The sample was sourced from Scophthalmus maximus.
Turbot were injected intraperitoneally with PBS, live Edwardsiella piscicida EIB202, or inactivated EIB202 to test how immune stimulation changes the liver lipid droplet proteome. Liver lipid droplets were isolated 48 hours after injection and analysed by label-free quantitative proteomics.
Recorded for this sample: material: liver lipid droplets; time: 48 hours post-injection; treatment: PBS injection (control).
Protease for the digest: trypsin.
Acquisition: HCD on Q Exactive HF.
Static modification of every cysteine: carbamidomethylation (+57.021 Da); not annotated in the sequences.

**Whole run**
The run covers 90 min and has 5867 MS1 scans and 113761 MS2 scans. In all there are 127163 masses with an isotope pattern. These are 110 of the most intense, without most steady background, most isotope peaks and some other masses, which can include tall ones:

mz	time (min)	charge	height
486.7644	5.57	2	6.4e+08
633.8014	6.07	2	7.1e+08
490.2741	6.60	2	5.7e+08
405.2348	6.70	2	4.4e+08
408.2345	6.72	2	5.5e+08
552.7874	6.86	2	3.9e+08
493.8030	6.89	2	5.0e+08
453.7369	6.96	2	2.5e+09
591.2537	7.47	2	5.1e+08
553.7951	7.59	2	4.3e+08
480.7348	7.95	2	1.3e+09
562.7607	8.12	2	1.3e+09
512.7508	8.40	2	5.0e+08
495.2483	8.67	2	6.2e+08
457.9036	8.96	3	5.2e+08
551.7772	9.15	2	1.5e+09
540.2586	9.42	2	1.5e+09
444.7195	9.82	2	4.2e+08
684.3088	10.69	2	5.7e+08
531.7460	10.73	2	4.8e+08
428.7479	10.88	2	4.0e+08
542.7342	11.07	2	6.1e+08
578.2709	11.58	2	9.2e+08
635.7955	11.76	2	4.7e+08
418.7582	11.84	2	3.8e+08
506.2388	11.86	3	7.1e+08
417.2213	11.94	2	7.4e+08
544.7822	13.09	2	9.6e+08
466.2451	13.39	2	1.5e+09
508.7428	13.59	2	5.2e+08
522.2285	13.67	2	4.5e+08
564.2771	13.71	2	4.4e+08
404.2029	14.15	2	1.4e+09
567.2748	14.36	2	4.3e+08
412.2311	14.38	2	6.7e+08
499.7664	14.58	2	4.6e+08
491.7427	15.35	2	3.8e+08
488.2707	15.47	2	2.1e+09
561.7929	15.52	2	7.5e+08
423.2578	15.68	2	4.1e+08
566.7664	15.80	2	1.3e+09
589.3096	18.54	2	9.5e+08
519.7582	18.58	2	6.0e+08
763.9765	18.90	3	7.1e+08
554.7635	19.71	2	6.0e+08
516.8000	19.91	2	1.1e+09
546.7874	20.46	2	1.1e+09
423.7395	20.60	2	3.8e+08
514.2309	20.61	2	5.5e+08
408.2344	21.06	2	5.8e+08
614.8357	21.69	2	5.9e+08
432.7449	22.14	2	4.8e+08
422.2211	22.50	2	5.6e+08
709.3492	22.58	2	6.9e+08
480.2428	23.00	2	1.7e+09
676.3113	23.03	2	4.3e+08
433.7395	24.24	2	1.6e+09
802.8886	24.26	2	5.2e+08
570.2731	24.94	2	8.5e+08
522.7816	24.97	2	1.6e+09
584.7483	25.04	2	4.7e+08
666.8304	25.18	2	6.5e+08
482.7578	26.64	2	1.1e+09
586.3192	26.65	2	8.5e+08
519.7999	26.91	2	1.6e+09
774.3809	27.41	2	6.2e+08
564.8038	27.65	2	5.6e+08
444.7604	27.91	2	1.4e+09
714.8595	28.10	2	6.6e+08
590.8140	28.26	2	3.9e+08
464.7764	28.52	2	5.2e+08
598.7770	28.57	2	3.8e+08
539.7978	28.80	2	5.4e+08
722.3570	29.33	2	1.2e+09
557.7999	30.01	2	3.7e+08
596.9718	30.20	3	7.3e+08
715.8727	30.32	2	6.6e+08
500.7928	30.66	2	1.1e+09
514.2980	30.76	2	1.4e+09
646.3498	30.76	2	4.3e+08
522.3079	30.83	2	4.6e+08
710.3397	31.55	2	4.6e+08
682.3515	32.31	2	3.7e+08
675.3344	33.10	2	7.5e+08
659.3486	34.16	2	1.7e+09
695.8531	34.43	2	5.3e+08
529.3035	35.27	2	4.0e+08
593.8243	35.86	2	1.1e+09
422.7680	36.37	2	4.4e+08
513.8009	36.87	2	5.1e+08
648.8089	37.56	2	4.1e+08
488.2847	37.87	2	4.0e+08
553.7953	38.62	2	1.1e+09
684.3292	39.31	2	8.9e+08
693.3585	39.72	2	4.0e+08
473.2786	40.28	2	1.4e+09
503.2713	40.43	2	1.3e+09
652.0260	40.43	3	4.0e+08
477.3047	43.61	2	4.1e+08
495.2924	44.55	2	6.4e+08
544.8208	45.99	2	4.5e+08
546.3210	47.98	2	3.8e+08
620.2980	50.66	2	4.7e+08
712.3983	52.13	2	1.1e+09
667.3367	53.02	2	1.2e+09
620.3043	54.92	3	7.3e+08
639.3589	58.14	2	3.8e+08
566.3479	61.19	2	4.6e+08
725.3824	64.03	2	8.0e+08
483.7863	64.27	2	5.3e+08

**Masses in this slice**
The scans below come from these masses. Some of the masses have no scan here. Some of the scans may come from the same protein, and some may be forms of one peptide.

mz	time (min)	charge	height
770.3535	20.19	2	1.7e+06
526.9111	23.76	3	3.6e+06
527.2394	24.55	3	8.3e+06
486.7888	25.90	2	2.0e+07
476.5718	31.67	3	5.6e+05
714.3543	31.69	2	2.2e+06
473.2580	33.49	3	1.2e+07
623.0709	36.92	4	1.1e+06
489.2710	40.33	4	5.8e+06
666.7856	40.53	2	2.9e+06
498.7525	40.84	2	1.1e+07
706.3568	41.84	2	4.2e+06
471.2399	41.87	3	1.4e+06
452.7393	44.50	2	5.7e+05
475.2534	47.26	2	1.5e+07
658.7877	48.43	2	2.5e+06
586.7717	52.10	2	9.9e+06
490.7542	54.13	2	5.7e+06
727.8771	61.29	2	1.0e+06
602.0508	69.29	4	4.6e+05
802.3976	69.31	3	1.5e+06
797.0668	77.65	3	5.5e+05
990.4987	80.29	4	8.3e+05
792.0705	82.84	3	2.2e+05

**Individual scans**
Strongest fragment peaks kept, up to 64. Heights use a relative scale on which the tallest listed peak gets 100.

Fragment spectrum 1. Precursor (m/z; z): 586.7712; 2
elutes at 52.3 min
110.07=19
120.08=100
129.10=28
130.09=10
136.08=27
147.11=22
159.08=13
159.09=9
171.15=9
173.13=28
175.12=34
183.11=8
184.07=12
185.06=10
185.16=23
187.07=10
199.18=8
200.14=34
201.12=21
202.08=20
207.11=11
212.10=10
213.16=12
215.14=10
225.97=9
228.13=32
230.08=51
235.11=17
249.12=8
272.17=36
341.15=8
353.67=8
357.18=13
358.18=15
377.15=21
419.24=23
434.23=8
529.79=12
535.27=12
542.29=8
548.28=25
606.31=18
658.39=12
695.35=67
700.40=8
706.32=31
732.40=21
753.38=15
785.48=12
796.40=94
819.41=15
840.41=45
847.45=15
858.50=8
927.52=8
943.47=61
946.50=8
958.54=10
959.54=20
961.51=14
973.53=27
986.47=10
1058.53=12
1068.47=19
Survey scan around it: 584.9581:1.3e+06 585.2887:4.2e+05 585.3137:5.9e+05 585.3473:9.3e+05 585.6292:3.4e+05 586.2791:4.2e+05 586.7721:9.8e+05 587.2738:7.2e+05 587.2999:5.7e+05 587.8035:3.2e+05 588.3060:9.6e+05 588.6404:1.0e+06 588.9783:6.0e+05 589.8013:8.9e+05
Best hit: NDFTFEFPR
ID confidence: high, 99%
Alternatives: none found
Assignments: 120.08 = F immonium; 175.12 = y1; 202.08 = a2; 230.08 = b2; 272.17 = y2; 377.15 = b3; 419.24 = y3; 548.28 = y4; 695.35 = y5; 796.40 = y6; 943.47 = y7

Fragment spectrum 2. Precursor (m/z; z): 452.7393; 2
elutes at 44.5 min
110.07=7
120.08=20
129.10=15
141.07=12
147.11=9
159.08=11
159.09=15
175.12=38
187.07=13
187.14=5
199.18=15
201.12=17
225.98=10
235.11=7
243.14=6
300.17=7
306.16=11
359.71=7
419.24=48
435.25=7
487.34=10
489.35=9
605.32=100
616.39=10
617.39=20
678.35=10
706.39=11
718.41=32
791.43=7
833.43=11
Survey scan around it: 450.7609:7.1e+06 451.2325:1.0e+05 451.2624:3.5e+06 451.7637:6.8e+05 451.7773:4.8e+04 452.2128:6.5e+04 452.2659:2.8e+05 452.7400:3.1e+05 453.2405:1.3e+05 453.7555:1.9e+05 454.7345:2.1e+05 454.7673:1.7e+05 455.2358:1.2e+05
Best hit: ADIWLMR
ID confidence: medium, 80%
Alternatives: ADLWLMR, very low, 20%
Assignments (best match): 159.08 = a2; 159.09 = W immonium; 175.12 = y1; 187.07 = b2; 300.17 = internal-IW; 306.16 = y2; 359.71 = y5 2+; 419.24 = y3; 605.32 = y4; 718.41 = y5; 833.43 = y6

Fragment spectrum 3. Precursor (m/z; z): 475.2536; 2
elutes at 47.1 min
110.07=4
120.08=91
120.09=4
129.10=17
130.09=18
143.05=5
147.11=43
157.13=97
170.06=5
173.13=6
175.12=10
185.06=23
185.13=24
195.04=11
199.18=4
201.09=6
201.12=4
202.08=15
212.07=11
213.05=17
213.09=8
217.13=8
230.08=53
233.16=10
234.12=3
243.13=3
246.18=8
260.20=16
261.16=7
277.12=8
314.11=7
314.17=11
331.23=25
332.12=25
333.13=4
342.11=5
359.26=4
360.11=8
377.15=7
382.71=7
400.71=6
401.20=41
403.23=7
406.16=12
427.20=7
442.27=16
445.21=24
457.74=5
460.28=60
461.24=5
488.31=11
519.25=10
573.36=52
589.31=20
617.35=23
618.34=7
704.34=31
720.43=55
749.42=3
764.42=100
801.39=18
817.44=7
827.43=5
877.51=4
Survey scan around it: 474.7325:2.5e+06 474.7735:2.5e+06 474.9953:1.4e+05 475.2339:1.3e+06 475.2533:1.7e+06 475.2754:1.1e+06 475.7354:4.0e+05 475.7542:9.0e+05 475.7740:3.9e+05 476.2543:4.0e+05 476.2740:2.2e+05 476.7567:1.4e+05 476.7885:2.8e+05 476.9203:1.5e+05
Best hit: DNFLEALK
ID confidence: high, 99%
Alternatives: none found
Assignments: 120.08 = F immonium; 129.10 = y1-H2O; 130.09 = y1-NH3; 147.11 = y1; 201.09 = internal-EA; 202.08 = a2; 212.07 = b2-H2O; 213.05 = b2-NH3; 230.08 = b2; 233.16 = internal-FL-CO; 243.13 = internal-LE; 260.20 = y2; 261.16 = internal-FL; 314.17 = internal-LEA; 331.23 = y3; 360.11 = b3-NH3; 377.15 = b3; 442.27 = y4-H2O; 460.28 = y4; 573.36 = y5; 720.43 = y6; 817.44 = y7-NH3
Another precursor seems to contribute: ALFEEIVK (2+, m/z 474.77): 185.13 = b2; 246.18 = y2; 359.26 = y3; 617.35 = y5; 764.42 = y6; 877.51 = y7

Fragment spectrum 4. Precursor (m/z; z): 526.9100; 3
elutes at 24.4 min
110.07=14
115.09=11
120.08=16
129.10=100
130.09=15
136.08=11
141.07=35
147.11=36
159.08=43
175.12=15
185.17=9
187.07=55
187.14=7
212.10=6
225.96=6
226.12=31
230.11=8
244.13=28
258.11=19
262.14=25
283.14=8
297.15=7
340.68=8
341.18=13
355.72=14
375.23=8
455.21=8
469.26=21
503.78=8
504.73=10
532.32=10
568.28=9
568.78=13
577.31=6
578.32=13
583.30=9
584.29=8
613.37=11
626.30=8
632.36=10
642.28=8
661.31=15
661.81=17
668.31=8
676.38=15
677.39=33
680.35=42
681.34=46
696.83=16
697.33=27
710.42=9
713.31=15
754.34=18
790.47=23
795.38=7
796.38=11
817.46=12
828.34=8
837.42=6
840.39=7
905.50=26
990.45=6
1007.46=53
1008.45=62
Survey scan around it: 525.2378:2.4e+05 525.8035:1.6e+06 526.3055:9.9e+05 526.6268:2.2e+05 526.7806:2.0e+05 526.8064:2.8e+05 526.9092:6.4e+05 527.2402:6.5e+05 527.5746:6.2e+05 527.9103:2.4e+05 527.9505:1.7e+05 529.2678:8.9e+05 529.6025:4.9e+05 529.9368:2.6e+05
Best hit: unidentified

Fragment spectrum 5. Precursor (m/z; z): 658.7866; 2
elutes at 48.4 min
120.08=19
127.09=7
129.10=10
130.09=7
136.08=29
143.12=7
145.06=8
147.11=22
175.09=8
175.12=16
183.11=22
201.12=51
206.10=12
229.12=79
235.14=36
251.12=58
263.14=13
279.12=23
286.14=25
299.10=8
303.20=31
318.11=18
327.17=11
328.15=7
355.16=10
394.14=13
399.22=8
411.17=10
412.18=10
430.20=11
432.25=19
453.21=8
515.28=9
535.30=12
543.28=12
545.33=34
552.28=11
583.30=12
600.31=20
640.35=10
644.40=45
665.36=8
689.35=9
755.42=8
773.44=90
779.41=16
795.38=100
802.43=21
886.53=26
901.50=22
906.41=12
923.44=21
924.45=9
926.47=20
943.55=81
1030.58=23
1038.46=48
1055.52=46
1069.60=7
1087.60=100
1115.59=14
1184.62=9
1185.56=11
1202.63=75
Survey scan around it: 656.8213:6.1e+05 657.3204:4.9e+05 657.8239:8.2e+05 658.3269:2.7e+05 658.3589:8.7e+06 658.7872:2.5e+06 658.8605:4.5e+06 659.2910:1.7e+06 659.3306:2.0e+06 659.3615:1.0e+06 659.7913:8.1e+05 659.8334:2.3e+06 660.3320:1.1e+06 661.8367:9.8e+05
Best hit: MFDQPDNFFR
ID confidence: high, 99%
Alternatives: none found
Assignments: 120.08 = F immonium; 175.12 = y1; 251.12 = a2; 279.12 = b2; 394.14 = b3; 453.21 = y7-H2O 2+; 583.30 = y4; 795.38 = y6; 906.41 = y7-NH3; 923.44 = y7; 1038.46 = y8

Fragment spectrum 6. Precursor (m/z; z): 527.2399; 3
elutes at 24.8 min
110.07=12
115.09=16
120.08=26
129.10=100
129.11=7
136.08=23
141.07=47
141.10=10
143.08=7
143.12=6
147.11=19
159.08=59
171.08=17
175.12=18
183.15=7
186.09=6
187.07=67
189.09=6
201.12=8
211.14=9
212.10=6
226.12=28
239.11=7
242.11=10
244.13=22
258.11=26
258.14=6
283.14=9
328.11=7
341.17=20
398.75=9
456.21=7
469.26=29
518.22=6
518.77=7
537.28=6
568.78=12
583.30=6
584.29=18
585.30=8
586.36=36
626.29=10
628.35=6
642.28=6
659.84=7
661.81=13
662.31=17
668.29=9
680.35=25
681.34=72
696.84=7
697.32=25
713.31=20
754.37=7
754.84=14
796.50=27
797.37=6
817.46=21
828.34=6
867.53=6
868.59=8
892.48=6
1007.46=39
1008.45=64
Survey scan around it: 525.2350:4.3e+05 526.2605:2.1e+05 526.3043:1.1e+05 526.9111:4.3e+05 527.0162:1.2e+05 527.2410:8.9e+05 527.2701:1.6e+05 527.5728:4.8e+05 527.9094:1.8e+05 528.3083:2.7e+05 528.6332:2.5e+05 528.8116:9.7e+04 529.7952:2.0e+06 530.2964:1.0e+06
Best hit: unknown

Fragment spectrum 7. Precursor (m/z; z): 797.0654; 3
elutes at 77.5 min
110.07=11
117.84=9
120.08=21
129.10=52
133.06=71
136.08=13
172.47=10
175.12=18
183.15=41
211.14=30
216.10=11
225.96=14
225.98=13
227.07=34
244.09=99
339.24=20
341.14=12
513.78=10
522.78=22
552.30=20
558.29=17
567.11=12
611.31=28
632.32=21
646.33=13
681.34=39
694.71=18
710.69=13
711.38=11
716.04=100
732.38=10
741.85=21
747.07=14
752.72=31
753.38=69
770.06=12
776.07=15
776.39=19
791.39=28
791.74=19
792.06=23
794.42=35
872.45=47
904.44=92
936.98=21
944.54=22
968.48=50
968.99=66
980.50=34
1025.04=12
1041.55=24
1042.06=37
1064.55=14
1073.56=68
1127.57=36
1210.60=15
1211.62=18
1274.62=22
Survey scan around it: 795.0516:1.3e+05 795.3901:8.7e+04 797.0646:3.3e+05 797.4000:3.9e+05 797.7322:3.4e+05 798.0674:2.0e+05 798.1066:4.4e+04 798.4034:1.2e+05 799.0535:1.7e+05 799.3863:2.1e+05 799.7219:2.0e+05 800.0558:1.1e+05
Best hit: DQPIKPLDHAM(ox)FWIEFVMR
ID confidence: high, 99%
Alternatives: none found
Assignments: 110.07 = H immonium; 120.08 = F immonium; 175.12 = y1; 183.15 = internal-PI-CO; 211.14 = internal-PI; 216.10 = a2; 227.07 = b2-NH3; 244.09 = b2; 339.24 = internal-PIK; 341.14 = b3; 522.78 = b9 2+; 552.30 = y4; 558.29 = b10 2+; 681.34 = y5; 716.04 = y17 3+; 741.85 = y11 2+; 791.39 = precursor-NH3 3+; 794.42 = y6; 904.44 = y14 2+; 968.48 = y15 2+; 968.99 = y15 2+ isotope; 980.50 = y7; 1025.04 = y16 2+; 1041.55 = y17-CH4SO 2+; 1064.55 = y17-H2O 2+; 1073.56 = y17 2+; 1127.57 = y8; 1274.62 = y9

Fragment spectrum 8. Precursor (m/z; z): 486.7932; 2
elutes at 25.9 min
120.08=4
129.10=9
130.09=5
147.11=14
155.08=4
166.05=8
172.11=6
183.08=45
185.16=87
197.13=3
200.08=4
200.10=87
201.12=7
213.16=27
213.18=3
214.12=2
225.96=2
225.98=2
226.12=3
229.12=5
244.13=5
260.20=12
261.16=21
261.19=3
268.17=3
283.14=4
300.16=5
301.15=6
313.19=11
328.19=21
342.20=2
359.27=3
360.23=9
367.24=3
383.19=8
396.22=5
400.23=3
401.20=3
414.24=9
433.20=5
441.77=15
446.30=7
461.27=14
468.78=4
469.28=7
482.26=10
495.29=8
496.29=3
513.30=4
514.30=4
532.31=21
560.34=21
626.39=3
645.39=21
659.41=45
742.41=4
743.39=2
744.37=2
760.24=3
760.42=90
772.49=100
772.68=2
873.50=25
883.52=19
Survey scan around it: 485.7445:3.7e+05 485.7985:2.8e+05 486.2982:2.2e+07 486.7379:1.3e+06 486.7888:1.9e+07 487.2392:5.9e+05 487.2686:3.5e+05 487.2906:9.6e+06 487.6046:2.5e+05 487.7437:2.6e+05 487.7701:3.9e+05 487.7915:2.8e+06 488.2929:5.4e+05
Best hit: VLDLATVNK
ID confidence: fairly high, 90%
Alternatives: none found
Assignments: 129.10 = y1-H2O; 130.09 = y1-NH3; 147.11 = y1; 185.16 = a2; 201.12 = internal-TV; 213.16 = b2; 214.12 = internal-VN; 229.12 = internal-LD; 244.13 = y2-NH3; 261.16 = y2; 300.16 = internal-DLA; 328.19 = b3; 342.20 = internal-LDL; 360.23 = y3; 401.20 = internal-DLAT; 461.27 = y4; 514.30 = y5-H2O; 532.31 = y5; 645.39 = y6; 742.41 = y7-H2O; 743.39 = y7-NH3; 760.42 = y7; 873.50 = y8

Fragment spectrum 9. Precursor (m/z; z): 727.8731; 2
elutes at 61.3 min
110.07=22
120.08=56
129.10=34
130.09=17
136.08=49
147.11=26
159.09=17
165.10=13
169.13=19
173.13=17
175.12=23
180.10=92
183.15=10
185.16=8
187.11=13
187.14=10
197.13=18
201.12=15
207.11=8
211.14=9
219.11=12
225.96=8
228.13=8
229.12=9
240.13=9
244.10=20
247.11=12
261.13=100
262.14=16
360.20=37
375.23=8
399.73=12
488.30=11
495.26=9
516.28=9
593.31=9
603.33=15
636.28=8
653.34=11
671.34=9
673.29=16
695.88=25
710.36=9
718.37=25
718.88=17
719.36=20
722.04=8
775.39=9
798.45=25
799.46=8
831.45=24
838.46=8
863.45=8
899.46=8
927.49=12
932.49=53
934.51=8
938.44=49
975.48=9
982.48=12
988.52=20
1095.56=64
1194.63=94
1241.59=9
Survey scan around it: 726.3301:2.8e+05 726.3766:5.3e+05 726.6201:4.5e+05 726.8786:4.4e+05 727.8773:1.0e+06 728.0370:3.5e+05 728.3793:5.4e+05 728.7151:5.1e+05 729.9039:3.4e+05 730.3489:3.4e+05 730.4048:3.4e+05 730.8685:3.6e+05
Best hit: LM(ox)VYTIDDLIDK
ID confidence: high, 99%
Alternatives: none found
Assignments: 129.10 = y1-H2O; 130.09 = y1-NH3; 136.08 = Y immonium; 147.11 = y1; 197.13 = b2-CH4SO; 201.12 = internal-ID-CO; 219.11 = internal-M(ox)V-CO; 229.12 = internal-ID; 247.11 = internal-M(ox)V; 261.13 = b2; 262.14 = y2; 360.20 = b3; 375.23 = y3; 488.30 = y4; 603.33 = y5; 671.34 = y11 2+; 695.88 = precursor-CH4SO 2+; 718.37 = y6; 718.88 = precursor-H2O 2+; 719.36 = precursor-NH3 2+; 831.45 = y7; 932.49 = y8; 1095.56 = y9; 1194.63 = y10

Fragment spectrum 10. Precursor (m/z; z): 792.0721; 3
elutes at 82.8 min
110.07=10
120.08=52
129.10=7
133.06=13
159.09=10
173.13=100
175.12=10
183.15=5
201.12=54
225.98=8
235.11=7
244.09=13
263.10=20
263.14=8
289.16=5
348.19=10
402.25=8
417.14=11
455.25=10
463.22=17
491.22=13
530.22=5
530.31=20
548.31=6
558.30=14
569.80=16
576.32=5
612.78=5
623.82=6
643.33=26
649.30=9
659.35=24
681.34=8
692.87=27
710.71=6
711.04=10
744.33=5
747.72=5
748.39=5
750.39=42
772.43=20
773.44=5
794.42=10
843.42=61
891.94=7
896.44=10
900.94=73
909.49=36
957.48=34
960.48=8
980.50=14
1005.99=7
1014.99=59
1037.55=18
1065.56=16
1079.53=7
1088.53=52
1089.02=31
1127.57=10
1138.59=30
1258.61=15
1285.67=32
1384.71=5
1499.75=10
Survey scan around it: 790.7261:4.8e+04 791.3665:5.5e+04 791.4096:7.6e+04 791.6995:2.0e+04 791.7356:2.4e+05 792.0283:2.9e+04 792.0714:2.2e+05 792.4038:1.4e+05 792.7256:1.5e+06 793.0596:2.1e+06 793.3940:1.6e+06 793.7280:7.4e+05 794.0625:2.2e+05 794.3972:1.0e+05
Best hit: DQPIKPLDHAMFWIEFVMR as its M+1 isotope
ID confidence: high, 98%
Alternatives: none found
Assignments: 110.07 = H immonium; 120.08 = F immonium; 159.09 = W immonium; 175.12 = y1; 244.09 = b2; 558.30 = b10 2+; 623.82 = b11 2+; 681.34 = y5; 710.71 = y17 3+; 711.04 = y17 3+ isotope; 794.42 = y6; 896.44 = y14 2+; 960.48 = y15 2+; 980.50 = y7; 1065.56 = y17 2+; 1127.57 = y8; 1258.61 = y9

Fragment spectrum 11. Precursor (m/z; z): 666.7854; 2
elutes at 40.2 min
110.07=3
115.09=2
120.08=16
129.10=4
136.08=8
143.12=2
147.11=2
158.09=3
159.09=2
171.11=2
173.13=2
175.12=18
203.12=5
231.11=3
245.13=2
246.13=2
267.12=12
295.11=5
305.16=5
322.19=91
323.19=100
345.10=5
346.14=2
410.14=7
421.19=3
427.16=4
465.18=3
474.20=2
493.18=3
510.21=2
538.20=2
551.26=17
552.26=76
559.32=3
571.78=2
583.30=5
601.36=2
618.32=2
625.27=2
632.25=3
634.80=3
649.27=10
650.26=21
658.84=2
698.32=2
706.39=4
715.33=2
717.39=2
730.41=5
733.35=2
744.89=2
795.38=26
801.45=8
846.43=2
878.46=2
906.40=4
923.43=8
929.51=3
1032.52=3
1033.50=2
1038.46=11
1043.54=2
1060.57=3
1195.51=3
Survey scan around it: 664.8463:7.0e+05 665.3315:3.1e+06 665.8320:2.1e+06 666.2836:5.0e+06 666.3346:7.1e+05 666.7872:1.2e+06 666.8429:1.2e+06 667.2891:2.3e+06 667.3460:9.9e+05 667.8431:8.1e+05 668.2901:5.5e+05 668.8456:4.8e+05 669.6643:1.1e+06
Compared with scan 5, this peptide measures about 16.00 Da heavier. Recurring here: scan 5's y1, y4, y6, y7 and y8. Shifted by that mass: that scan's b2 to 295.11, b3 to 410.14.
Best hit: M(ox)FDQPDNFFR
ID confidence: high, 99%
Alternatives: none found
Assignments: 120.08 = F immonium; 158.09 = y1-NH3; 175.12 = y1; 231.11 = b2-CH4SO; 267.12 = a2; 295.11 = b2; 305.16 = y2-NH3; 322.19 = y2; 410.14 = b3; 474.20 = b4-CH4SO; 538.20 = b4; 583.30 = y4; 698.32 = y5; 795.38 = y6; 923.43 = y7; 1038.46 = y8

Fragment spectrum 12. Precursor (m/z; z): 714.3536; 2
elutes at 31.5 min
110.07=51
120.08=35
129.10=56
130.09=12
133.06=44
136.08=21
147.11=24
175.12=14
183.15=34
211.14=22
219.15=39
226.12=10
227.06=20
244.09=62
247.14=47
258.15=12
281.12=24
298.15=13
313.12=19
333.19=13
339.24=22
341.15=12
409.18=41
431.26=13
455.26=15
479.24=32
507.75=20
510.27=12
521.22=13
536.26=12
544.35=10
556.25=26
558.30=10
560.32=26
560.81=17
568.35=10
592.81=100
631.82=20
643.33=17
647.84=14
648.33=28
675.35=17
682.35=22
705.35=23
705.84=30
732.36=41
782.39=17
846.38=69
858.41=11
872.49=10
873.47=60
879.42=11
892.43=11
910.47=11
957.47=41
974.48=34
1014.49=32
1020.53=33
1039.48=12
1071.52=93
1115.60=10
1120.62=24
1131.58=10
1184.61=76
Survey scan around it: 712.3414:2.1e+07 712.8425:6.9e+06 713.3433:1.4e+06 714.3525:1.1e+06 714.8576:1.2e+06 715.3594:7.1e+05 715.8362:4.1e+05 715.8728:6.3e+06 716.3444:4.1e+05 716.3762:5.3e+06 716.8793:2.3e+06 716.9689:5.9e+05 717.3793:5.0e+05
Against scan 7, the neutral mass is about 961.48 Da lighter. The peaks in common include scan 7's b2, b3 and b10 2+. Moved by the same mass, divided by the ion's charge: scan 7's y17 2+ to 592.81 (y10 2+ here).
Best hit: DQPIKPLDHAM(ox)F
ID confidence: high, 99%
Alternatives: none found
Assignments: 110.07 = H immonium; 120.08 = F immonium; 227.06 = b2-NH3; 244.09 = b2; 313.12 = y2; 339.24 = internal-PIK; 341.15 = b3; 521.22 = y4; 558.30 = b10 2+; 560.81 = y10-CH4SO 2+; 592.81 = y10 2+; 631.82 = b11 2+; 647.84 = y11-H2O 2+; 648.33 = y11-NH3 2+; 682.35 = precursor-CH4SO 2+; 705.35 = precursor-H2O 2+; 705.84 = precursor-NH3 2+; 782.39 = y7-CH4SO; 846.38 = y7; 974.48 = y8; 1115.60 = b10; 1120.62 = y10-CH4SO; 1184.61 = y10

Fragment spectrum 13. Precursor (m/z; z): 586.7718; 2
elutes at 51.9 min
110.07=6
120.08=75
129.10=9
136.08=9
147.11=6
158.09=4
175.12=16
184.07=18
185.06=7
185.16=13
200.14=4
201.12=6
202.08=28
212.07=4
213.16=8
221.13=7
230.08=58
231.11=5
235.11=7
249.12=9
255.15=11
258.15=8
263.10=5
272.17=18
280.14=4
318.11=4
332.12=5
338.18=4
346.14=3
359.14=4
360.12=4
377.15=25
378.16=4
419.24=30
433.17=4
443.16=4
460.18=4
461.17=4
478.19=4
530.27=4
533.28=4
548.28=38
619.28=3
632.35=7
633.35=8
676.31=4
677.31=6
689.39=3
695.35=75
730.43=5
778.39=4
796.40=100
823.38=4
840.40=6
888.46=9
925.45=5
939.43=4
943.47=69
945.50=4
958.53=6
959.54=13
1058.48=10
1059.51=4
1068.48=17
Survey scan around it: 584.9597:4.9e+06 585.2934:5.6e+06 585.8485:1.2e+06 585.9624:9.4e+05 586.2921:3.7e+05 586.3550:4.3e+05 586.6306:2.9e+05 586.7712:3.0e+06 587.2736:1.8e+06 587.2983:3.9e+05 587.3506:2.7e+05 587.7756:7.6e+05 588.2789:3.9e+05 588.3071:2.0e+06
The same precursor as scan 1 and at about the same time. Shared peaks include that scan's b3, y1, y2, y3, y4, y5, y6 and y7.
Best hit: NDFTFEFPR
ID confidence: high, 99%
Alternatives: none found
Assignments: 120.08 = F immonium; 158.09 = y1-NH3; 175.12 = y1; 202.08 = a2; 212.07 = b2-H2O; 221.13 = internal-FT-CO; 230.08 = b2; 231.11 = internal-FT-H2O; 235.11 = internal-DF-CO; 249.12 = internal-FT; 255.15 = y2-NH3; 263.10 = internal-DF; 272.17 = y2; 359.14 = b3-H2O; 360.12 = b3-NH3; 377.15 = b3; 419.24 = y3; 460.18 = b4-H2O; 478.19 = b4; 530.27 = y4-H2O; 548.28 = y4; 695.35 = y5; 778.39 = y6-H2O; 796.40 = y6; 925.45 = y7-H2O; 943.47 = y7

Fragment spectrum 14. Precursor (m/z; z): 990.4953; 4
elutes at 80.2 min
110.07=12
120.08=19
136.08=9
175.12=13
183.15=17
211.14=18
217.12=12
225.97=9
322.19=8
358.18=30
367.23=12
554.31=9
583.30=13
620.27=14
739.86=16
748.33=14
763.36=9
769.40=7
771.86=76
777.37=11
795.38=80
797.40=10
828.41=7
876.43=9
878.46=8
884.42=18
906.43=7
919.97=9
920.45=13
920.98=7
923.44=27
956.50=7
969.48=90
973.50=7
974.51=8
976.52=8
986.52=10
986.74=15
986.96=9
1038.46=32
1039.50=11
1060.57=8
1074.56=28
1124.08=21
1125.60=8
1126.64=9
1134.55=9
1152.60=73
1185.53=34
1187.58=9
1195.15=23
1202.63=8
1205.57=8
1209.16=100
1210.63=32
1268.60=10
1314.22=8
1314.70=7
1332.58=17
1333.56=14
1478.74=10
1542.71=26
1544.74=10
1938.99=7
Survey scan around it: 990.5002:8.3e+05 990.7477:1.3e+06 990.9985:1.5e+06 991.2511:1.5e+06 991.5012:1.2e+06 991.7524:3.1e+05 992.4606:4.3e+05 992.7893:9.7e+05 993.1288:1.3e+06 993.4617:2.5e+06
Relative to scan 11, this peptide measures about 2626.40 Da heavier. The peaks in common include that scan's y1, y2, y4, y6, y7 and y8.
Best hit: VFVAHGGTN(deam)GIQEAVYHGVPLVGLPLM(ox)FDQPDNFFR
ID confidence: fairly high, 85%
Alternatives: none found
Assignments: 110.07 = H immonium; 120.08 = F immonium; 136.08 = Y immonium; 175.12 = y1; 183.15 = internal-PL-CO; 211.14 = internal-PL; 322.19 = y2; 358.18 = internal-PLM(ox); 367.23 = internal-GVPL; 554.31 = b5; 583.30 = y4; 620.27 = internal-PLM(ox)FD; 739.86 = y12-CH4SO 2+; 748.33 = internal-PLM(ox)FDQ; 769.40 = b8; 771.86 = y12 2+; 777.37 = y6-H2O; 795.38 = y6; 828.41 = y13 2+; 884.42 = b9; 906.43 = y15 2+; 923.44 = y7; 969.48 = b19 2+; 974.51 = b28 3+; 1038.46 = y8; 1074.56 = b21 2+; 1124.08 = b22 2+; 1152.60 = b23 2+; 1185.53 = y9; 1209.16 = b24 2+; 1314.22 = b26 2+; 1332.58 = y10; 1542.71 = y12

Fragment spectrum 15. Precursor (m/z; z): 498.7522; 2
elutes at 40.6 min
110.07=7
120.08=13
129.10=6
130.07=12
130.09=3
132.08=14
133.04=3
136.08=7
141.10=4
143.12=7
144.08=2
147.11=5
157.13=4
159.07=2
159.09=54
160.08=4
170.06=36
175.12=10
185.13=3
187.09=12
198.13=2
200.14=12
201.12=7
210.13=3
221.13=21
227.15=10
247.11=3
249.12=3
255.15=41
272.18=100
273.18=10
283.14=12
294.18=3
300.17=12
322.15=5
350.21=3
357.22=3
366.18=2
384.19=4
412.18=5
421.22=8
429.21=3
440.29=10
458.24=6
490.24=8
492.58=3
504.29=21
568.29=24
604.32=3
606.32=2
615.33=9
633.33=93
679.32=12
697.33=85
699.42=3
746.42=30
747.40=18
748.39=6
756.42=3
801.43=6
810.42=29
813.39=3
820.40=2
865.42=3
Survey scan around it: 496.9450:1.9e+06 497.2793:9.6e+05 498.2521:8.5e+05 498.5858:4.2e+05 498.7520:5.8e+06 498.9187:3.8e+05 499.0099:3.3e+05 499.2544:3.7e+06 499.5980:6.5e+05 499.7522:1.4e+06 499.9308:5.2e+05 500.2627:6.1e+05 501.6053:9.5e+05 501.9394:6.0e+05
Best hit: WIEFVM(ox)R
ID confidence: high, 99%
Alternatives: none found
Assignments: 120.08 = F immonium; 159.09 = W immonium; 175.12 = y1; 272.18 = a2; 300.17 = b2; 322.15 = y2; 357.22 = y3-CH4SO; 421.22 = y3; 429.21 = b3; 490.24 = precursor-NH3 2+; 504.29 = y4-CH4SO; 568.29 = y4; 633.33 = y5-CH4SO; 679.32 = y5-H2O; 697.33 = y5; 746.42 = y6-CH4SO; 810.42 = y6

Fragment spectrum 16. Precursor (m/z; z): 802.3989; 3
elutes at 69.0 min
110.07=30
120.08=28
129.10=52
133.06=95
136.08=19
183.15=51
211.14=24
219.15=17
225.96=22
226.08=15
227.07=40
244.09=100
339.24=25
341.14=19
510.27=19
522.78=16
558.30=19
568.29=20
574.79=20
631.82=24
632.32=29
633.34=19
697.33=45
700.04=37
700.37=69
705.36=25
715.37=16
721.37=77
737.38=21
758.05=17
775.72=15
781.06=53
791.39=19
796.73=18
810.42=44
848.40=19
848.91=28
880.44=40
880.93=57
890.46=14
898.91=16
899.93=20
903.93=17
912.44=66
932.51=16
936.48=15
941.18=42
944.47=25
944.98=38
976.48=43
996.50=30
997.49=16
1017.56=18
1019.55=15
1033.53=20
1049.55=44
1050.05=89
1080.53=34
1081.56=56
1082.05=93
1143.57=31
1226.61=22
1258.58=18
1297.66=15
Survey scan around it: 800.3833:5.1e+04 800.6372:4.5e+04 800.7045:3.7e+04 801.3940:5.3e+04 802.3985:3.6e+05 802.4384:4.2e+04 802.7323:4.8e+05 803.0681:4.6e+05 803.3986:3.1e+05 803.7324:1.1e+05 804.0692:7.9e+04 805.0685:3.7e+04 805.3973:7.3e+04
Compared with scan 7, the neutral mass is about 16.00 Da heavier. The peaks in common include scan 7's b2, b3, b9 2+ and b10 2+. Moved by the same mass: scan 7's y4 to 568.29, y5 to 697.33, y6 to 810.42, y7 to 996.50, y8 to 1143.57.
Best hit: DQPIKPLDHAM(ox)FWIEFVM(ox)R
ID confidence: high, 99%
Alternatives: none found
Assignments: 110.07 = H immonium; 120.08 = F immonium; 226.08 = b2-H2O; 227.07 = b2-NH3; 244.09 = b2; 339.24 = internal-PIK; 341.14 = b3; 522.78 = b9 2+; 558.30 = b10 2+; 568.29 = y4; 631.82 = b11 2+; 632.32 = b11 2+ isotope; 633.34 = y5-CH4SO; 697.33 = y5; 705.36 = b12 2+; 721.37 = y17 3+; 781.06 = precursor-CH4SO 3+; 796.73 = precursor-NH3 3+; 810.42 = y6; 880.44 = y14-CH4SO 2+; 890.46 = b8-NH3; 903.93 = y14-NH3 2+; 912.44 = y14 2+; 932.51 = y7-CH4SO; 976.48 = y15 2+; 996.50 = y7; 1033.53 = b17-H2O 2+; 1049.55 = y17-CH4SO 2+; 1050.05 = y17-CH4SO 2+ isotope; 1081.56 = y17 2+; 1143.57 = y8

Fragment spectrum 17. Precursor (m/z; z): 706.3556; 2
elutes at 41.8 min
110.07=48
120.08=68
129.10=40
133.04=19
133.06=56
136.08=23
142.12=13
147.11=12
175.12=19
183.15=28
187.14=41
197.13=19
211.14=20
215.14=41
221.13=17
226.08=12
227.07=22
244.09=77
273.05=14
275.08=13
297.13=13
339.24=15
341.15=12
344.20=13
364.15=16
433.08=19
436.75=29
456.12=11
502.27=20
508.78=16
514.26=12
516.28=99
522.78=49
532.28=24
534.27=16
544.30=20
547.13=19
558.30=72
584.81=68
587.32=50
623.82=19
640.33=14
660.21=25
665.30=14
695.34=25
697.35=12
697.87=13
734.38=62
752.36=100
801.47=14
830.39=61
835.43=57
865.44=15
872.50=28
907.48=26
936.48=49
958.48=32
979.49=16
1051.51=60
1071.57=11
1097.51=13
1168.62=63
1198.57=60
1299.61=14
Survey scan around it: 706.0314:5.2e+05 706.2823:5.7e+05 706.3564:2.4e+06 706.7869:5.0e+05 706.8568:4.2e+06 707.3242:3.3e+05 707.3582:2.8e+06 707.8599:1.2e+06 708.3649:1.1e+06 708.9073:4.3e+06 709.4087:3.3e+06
Relative to scan 12, the neutral mass is about 16.00 Da lighter. Shared peaks include scan 12's b2, b3 and b10 2+. Shifted by that mass, divided by the ion's charge: that scan's b11 2+ to 623.82, y2 to 297.13, y7 to 830.39, y8 to 958.48, y10 to 1168.62.
Best hit: DQPIKPLDHAMF
ID confidence: high, 99%
Alternatives: none found
Assignments: 110.07 = H immonium; 120.08 = F immonium; 226.08 = b2-H2O; 227.07 = b2-NH3; 244.09 = b2; 297.13 = y2; 339.24 = internal-PIK; 341.15 = b3; 514.26 = b9-NH3 2+; 522.78 = b9 2+; 534.27 = internal-PLDHA; 558.30 = b10 2+; 584.81 = y10 2+; 623.82 = b11 2+; 640.33 = y11-NH3 2+; 697.35 = precursor-H2O 2+; 830.39 = y7; 907.48 = b8; 958.48 = y8; 1071.57 = y9; 1168.62 = y10

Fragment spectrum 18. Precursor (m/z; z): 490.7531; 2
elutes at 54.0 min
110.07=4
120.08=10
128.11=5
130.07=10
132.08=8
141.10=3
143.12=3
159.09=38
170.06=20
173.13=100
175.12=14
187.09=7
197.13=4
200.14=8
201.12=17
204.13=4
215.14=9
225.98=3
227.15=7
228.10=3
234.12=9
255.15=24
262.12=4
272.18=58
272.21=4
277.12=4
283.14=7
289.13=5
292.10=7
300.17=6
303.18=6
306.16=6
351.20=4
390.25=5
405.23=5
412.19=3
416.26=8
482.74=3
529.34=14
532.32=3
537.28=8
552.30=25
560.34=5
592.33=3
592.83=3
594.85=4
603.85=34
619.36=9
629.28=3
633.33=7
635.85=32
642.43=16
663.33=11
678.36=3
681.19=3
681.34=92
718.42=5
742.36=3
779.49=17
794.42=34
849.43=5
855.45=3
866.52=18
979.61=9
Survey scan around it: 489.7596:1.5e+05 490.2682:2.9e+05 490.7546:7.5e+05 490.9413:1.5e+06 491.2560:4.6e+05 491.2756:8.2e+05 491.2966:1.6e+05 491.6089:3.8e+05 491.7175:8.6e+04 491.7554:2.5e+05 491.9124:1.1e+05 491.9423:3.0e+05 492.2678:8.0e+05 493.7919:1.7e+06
Relative to scan 15, this peptide measures about 16.00 Da lighter. Recurring here: that scan's b2 and y1. Shifted by that mass: that scan's y2 to 306.16, y3 to 405.23, y4 to 552.30, y5 to 681.34, y6 to 794.42.
Best hit: WIEFVMR
ID confidence: high, 99%
Alternatives: none found
Assignments: 120.08 = F immonium; 159.09 = W immonium; 175.12 = y1; 272.18 = a2; 289.13 = y2-NH3; 300.17 = b2; 306.16 = y2; 405.23 = y3; 552.30 = y4; 663.33 = y5-H2O; 681.34 = y5; 794.42 = y6

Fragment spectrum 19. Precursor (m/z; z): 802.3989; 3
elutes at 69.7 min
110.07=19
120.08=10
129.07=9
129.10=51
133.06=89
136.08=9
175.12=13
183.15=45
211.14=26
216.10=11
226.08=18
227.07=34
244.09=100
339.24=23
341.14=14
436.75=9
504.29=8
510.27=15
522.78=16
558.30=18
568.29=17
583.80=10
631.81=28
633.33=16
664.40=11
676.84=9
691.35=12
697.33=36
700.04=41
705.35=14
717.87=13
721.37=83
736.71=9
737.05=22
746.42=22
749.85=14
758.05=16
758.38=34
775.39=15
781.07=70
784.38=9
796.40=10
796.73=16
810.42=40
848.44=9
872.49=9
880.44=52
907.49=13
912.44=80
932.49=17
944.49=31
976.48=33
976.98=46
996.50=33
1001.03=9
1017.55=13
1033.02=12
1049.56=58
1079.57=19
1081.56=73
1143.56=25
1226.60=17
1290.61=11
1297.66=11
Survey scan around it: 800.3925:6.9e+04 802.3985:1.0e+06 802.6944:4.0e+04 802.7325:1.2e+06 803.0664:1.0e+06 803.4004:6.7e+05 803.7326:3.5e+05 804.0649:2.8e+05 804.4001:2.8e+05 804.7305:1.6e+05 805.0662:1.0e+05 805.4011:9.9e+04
Same precursor as scan 16. Recurring here: scan 16's y5, y6, y7, y8, y14 2+, y15 2+, y17 2+ and y17 3+.
Best hit: DQPIKPLDHAM(ox)FWIEFVM(ox)R
ID confidence: high, 99%
Alternatives: none found
Assignments: 110.07 = H immonium; 120.08 = F immonium; 175.12 = y1; 183.15 = internal-PI-CO; 211.14 = internal-PI; 216.10 = a2; 226.08 = b2-H2O; 227.07 = b2-NH3; 244.09 = b2; 339.24 = internal-PIK; 341.14 = b3; 504.29 = y4-CH4SO; 522.78 = b9 2+; 558.30 = b10 2+; 568.29 = y4; 631.81 = b11 2+; 633.33 = y5-CH4SO; 664.40 = internal-PIKPLD; 697.33 = y5; 705.35 = b12 2+; 721.37 = y17 3+; 746.42 = y6-CH4SO; 749.85 = y11 2+; 781.07 = precursor-CH4SO 3+; 796.73 = precursor-NH3 3+; 810.42 = y6; 880.44 = y14-CH4SO 2+; 907.49 = b8; 912.44 = y14 2+; 944.49 = y15-CH4SO 2+; 976.48 = y15 2+; 976.98 = y15 2+ isotope; 996.50 = y7; 1049.56 = y17-CH4SO 2+; 1079.57 = y8-CH4SO; 1081.56 = y17 2+; 1143.56 = y8; 1226.60 = y9-CH4SO; 1290.61 = y9

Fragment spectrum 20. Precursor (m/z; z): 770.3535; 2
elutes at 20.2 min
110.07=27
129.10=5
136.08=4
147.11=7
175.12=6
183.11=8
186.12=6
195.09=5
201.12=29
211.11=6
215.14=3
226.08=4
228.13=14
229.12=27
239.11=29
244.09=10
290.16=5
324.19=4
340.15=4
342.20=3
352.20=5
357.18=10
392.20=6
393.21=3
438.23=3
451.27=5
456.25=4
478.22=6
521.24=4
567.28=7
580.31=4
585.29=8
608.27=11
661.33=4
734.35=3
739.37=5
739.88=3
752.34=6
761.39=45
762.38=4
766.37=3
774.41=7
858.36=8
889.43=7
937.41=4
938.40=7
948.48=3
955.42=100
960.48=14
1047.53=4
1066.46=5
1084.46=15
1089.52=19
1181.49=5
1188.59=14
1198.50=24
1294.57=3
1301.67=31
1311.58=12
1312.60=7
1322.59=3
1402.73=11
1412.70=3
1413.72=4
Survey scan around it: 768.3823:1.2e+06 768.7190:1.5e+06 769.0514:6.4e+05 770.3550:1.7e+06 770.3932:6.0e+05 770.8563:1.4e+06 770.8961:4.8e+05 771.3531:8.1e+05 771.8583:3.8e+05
Best hit: EVLNEPSYSENMK
ID confidence: high, 99%
Alternatives: none found
Assignments: 129.10 = y1-H2O; 136.08 = Y immonium; 147.11 = y1; 201.12 = a2; 211.11 = b2-H2O; 226.08 = internal-NE-H2O; 228.13 = internal-LN; 229.12 = b2; 244.09 = internal-NE; 324.19 = b3-H2O; 342.20 = b3; 357.18 = internal-LNE; 392.20 = y3; 438.23 = b4-H2O; 456.25 = b4; 478.22 = y8 2+; 521.24 = y4; 567.28 = b5-H2O; 585.29 = b5; 608.27 = y5; 752.34 = b7-NH3; 858.36 = y7; 937.41 = y8-H2O; 938.40 = y8-NH3; 955.42 = y8; 1066.46 = y9-H2O; 1084.46 = y9; 1181.49 = y10-NH3; 1198.50 = y10; 1294.57 = y11-NH3; 1311.58 = y11

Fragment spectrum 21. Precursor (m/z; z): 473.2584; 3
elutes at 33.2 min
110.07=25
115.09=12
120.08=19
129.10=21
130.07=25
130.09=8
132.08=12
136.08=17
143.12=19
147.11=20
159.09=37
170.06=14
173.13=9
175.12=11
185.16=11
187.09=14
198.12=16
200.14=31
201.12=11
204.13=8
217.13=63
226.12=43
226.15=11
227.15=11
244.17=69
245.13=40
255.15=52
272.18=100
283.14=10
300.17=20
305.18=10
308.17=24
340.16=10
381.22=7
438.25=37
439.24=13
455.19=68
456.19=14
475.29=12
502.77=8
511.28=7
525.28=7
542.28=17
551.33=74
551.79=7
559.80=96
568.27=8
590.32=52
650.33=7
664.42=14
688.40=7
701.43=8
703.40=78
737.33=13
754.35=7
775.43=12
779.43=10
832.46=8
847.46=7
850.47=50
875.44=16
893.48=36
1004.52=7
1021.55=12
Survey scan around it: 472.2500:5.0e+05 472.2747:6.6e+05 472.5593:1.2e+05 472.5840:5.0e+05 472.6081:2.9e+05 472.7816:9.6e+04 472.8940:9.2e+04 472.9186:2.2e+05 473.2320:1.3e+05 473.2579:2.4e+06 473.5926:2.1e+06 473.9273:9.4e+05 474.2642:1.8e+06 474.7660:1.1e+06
Best hit: WLPQNDLLGHPK
ID confidence: low, 60%
Alternatives: WIPQNDLLGHPK, very low, 25%; WLPQNDILGHPK, very low, 15%
Assignments (best match): 110.07 = H immonium; 129.10 = y1-H2O; 130.09 = y1-NH3; 147.11 = y1; 159.09 = W immonium; 198.12 = internal-PQ-CO; 226.12 = internal-PQ; 226.15 = y2-H2O; 244.17 = y2; 272.18 = a2; 300.17 = b2; 308.17 = internal-LGH; 340.16 = internal-PQN; 381.22 = y3; 438.25 = y4; 455.19 = internal-PQND; 502.77 = y9-NH3 2+; 511.28 = y9 2+; 525.28 = b4; 551.33 = y5; 559.80 = y10 2+; 568.27 = internal-PQNDL; 664.42 = y6; 737.33 = b6-NH3; 754.35 = b6; 779.43 = y7; 893.48 = y8; 1004.52 = y9-NH3; 1021.55 = y9

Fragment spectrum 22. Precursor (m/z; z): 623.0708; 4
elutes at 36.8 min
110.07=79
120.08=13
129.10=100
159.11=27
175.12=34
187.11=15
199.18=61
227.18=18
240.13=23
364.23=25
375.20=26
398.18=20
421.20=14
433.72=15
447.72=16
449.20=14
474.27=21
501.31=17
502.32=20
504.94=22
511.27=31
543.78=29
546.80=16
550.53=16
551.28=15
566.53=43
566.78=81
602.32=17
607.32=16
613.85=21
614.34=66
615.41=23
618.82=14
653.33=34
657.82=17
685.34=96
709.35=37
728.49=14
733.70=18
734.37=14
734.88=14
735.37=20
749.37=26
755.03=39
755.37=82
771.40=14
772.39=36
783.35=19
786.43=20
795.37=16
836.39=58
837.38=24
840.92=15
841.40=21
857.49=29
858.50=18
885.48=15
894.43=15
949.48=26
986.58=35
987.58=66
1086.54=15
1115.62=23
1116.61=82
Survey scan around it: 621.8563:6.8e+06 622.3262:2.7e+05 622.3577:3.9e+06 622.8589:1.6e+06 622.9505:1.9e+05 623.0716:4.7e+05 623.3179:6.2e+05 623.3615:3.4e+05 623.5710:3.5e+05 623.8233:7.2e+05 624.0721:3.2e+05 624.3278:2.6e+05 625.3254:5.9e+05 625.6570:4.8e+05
Best hit: LIHGLKDEDVPWHISM(ox)QVAER
ID confidence: high, 99%
Alternatives: none found
Assignments: 110.07 = H immonium; 175.12 = y1; 199.18 = a2; 227.18 = b2; 364.23 = b3; 375.20 = y3; 421.20 = internal-PWH; 474.27 = y4; 511.27 = b9 2+; 543.78 = y9 2+; 566.53 = y19 4+; 566.78 = y19 4+ isotope; 602.32 = y5; 618.82 = precursor-NH3 4+; 685.34 = y11 2+; 709.35 = y18 3+; 734.88 = y12 2+; 735.37 = y12 2+ isotope; 749.37 = y6; 755.03 = y19 3+; 755.37 = y19 3+ isotope; 772.39 = b20 3+; 836.39 = y7; 885.48 = y8-CH4SO; 949.48 = y8; 1086.54 = y9

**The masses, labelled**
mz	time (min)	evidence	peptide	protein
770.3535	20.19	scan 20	EVLNEPSYSENMK	Putative complement C5 (A0A2U9BVQ3)
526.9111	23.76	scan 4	no label	-
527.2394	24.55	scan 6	no label	-
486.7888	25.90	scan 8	VLDLATVNK	Putative complement C5 (A0A2U9BVQ3)
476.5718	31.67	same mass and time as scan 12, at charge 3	DQPIKPLDHAM(ox)F	Putative complement C5 (A0A2U9BVQ3)
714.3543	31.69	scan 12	DQPIKPLDHAM(ox)F	Putative complement C5 (A0A2U9BVQ3)
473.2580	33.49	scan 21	WLPQNDLLGHPK (I or L uncertain)	Putative complement C5 (A0A2U9BVQ3)
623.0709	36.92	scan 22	LIHGLKDEDVPWHISM(ox)QVAER	Palmitoyl-protein thioesterase ABHD10, mitochondrial (A0A2U9CX05)
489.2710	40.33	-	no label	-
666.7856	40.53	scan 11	M(ox)FDQPDNFFR	Putative complement C5 (A0A2U9BVQ3)
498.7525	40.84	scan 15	WIEFVM(ox)R	Putative complement C5 (A0A2U9BVQ3)
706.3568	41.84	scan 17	DQPIKPLDHAMF	Putative complement C5 (A0A2U9BVQ3)
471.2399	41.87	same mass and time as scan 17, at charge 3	DQPIKPLDHAMF	Putative complement C5 (A0A2U9BVQ3)
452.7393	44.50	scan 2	ADIWLMR (I or L uncertain)	Putative complement C5 (A0A2U9BVQ3)
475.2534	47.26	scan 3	DNFLEALK	Putative complement C5 (A0A2U9BVQ3)
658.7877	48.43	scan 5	MFDQPDNFFR	Putative complement C5 (A0A2U9BVQ3)
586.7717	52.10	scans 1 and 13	NDFTFEFPR	Putative complement C5 (A0A2U9BVQ3)
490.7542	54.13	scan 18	WIEFVMR	Putative complement C5 (A0A2U9BVQ3)
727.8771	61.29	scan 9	LM(ox)VYTIDDLIDK	Palmitoyl-protein thioesterase ABHD10, mitochondrial (A0A2U9CX05)
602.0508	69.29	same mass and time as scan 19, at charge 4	DQPIKPLDHAM(ox)FWIEFVM(ox)R	Putative complement C5 (A0A2U9BVQ3)
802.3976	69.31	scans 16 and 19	DQPIKPLDHAM(ox)FWIEFVM(ox)R	Putative complement C5 (A0A2U9BVQ3)
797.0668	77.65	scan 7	DQPIKPLDHAM(ox)FWIEFVMR	Putative complement C5 (A0A2U9BVQ3)
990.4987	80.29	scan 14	VFVAHGGTN(deam)GIQEAVYHGVPLVGLPLM(ox)FDQPDNFFR	Putative complement C5 (A0A2U9BVQ3)
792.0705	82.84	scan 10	DQPIKPLDHAMFWIEFVMR as its M+1 isotope	Putative complement C5 (A0A2U9BVQ3)

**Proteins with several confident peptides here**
- Scans 1, 2, 3, 5, 7, 8, 10, 11, 12, 13, 14, 15, 16, 17, 18, 19, 20 and 21: 11 peptides of Putative complement C5 (SMAX5B_015239, A0A2U9BVQ3). These scans cover residues 2076-2091, 2179-2190, 2193-2228, 2237-2266 and 2274-2292 of its 2529 residues.
- Scans 9 and 22: 2 peptides of Palmitoyl-protein thioesterase ABHD10, mitochondrial (F2P81_019200, A0A2U9CX05). These scans cover residues 228-248 and 274-285 of its 290 residues.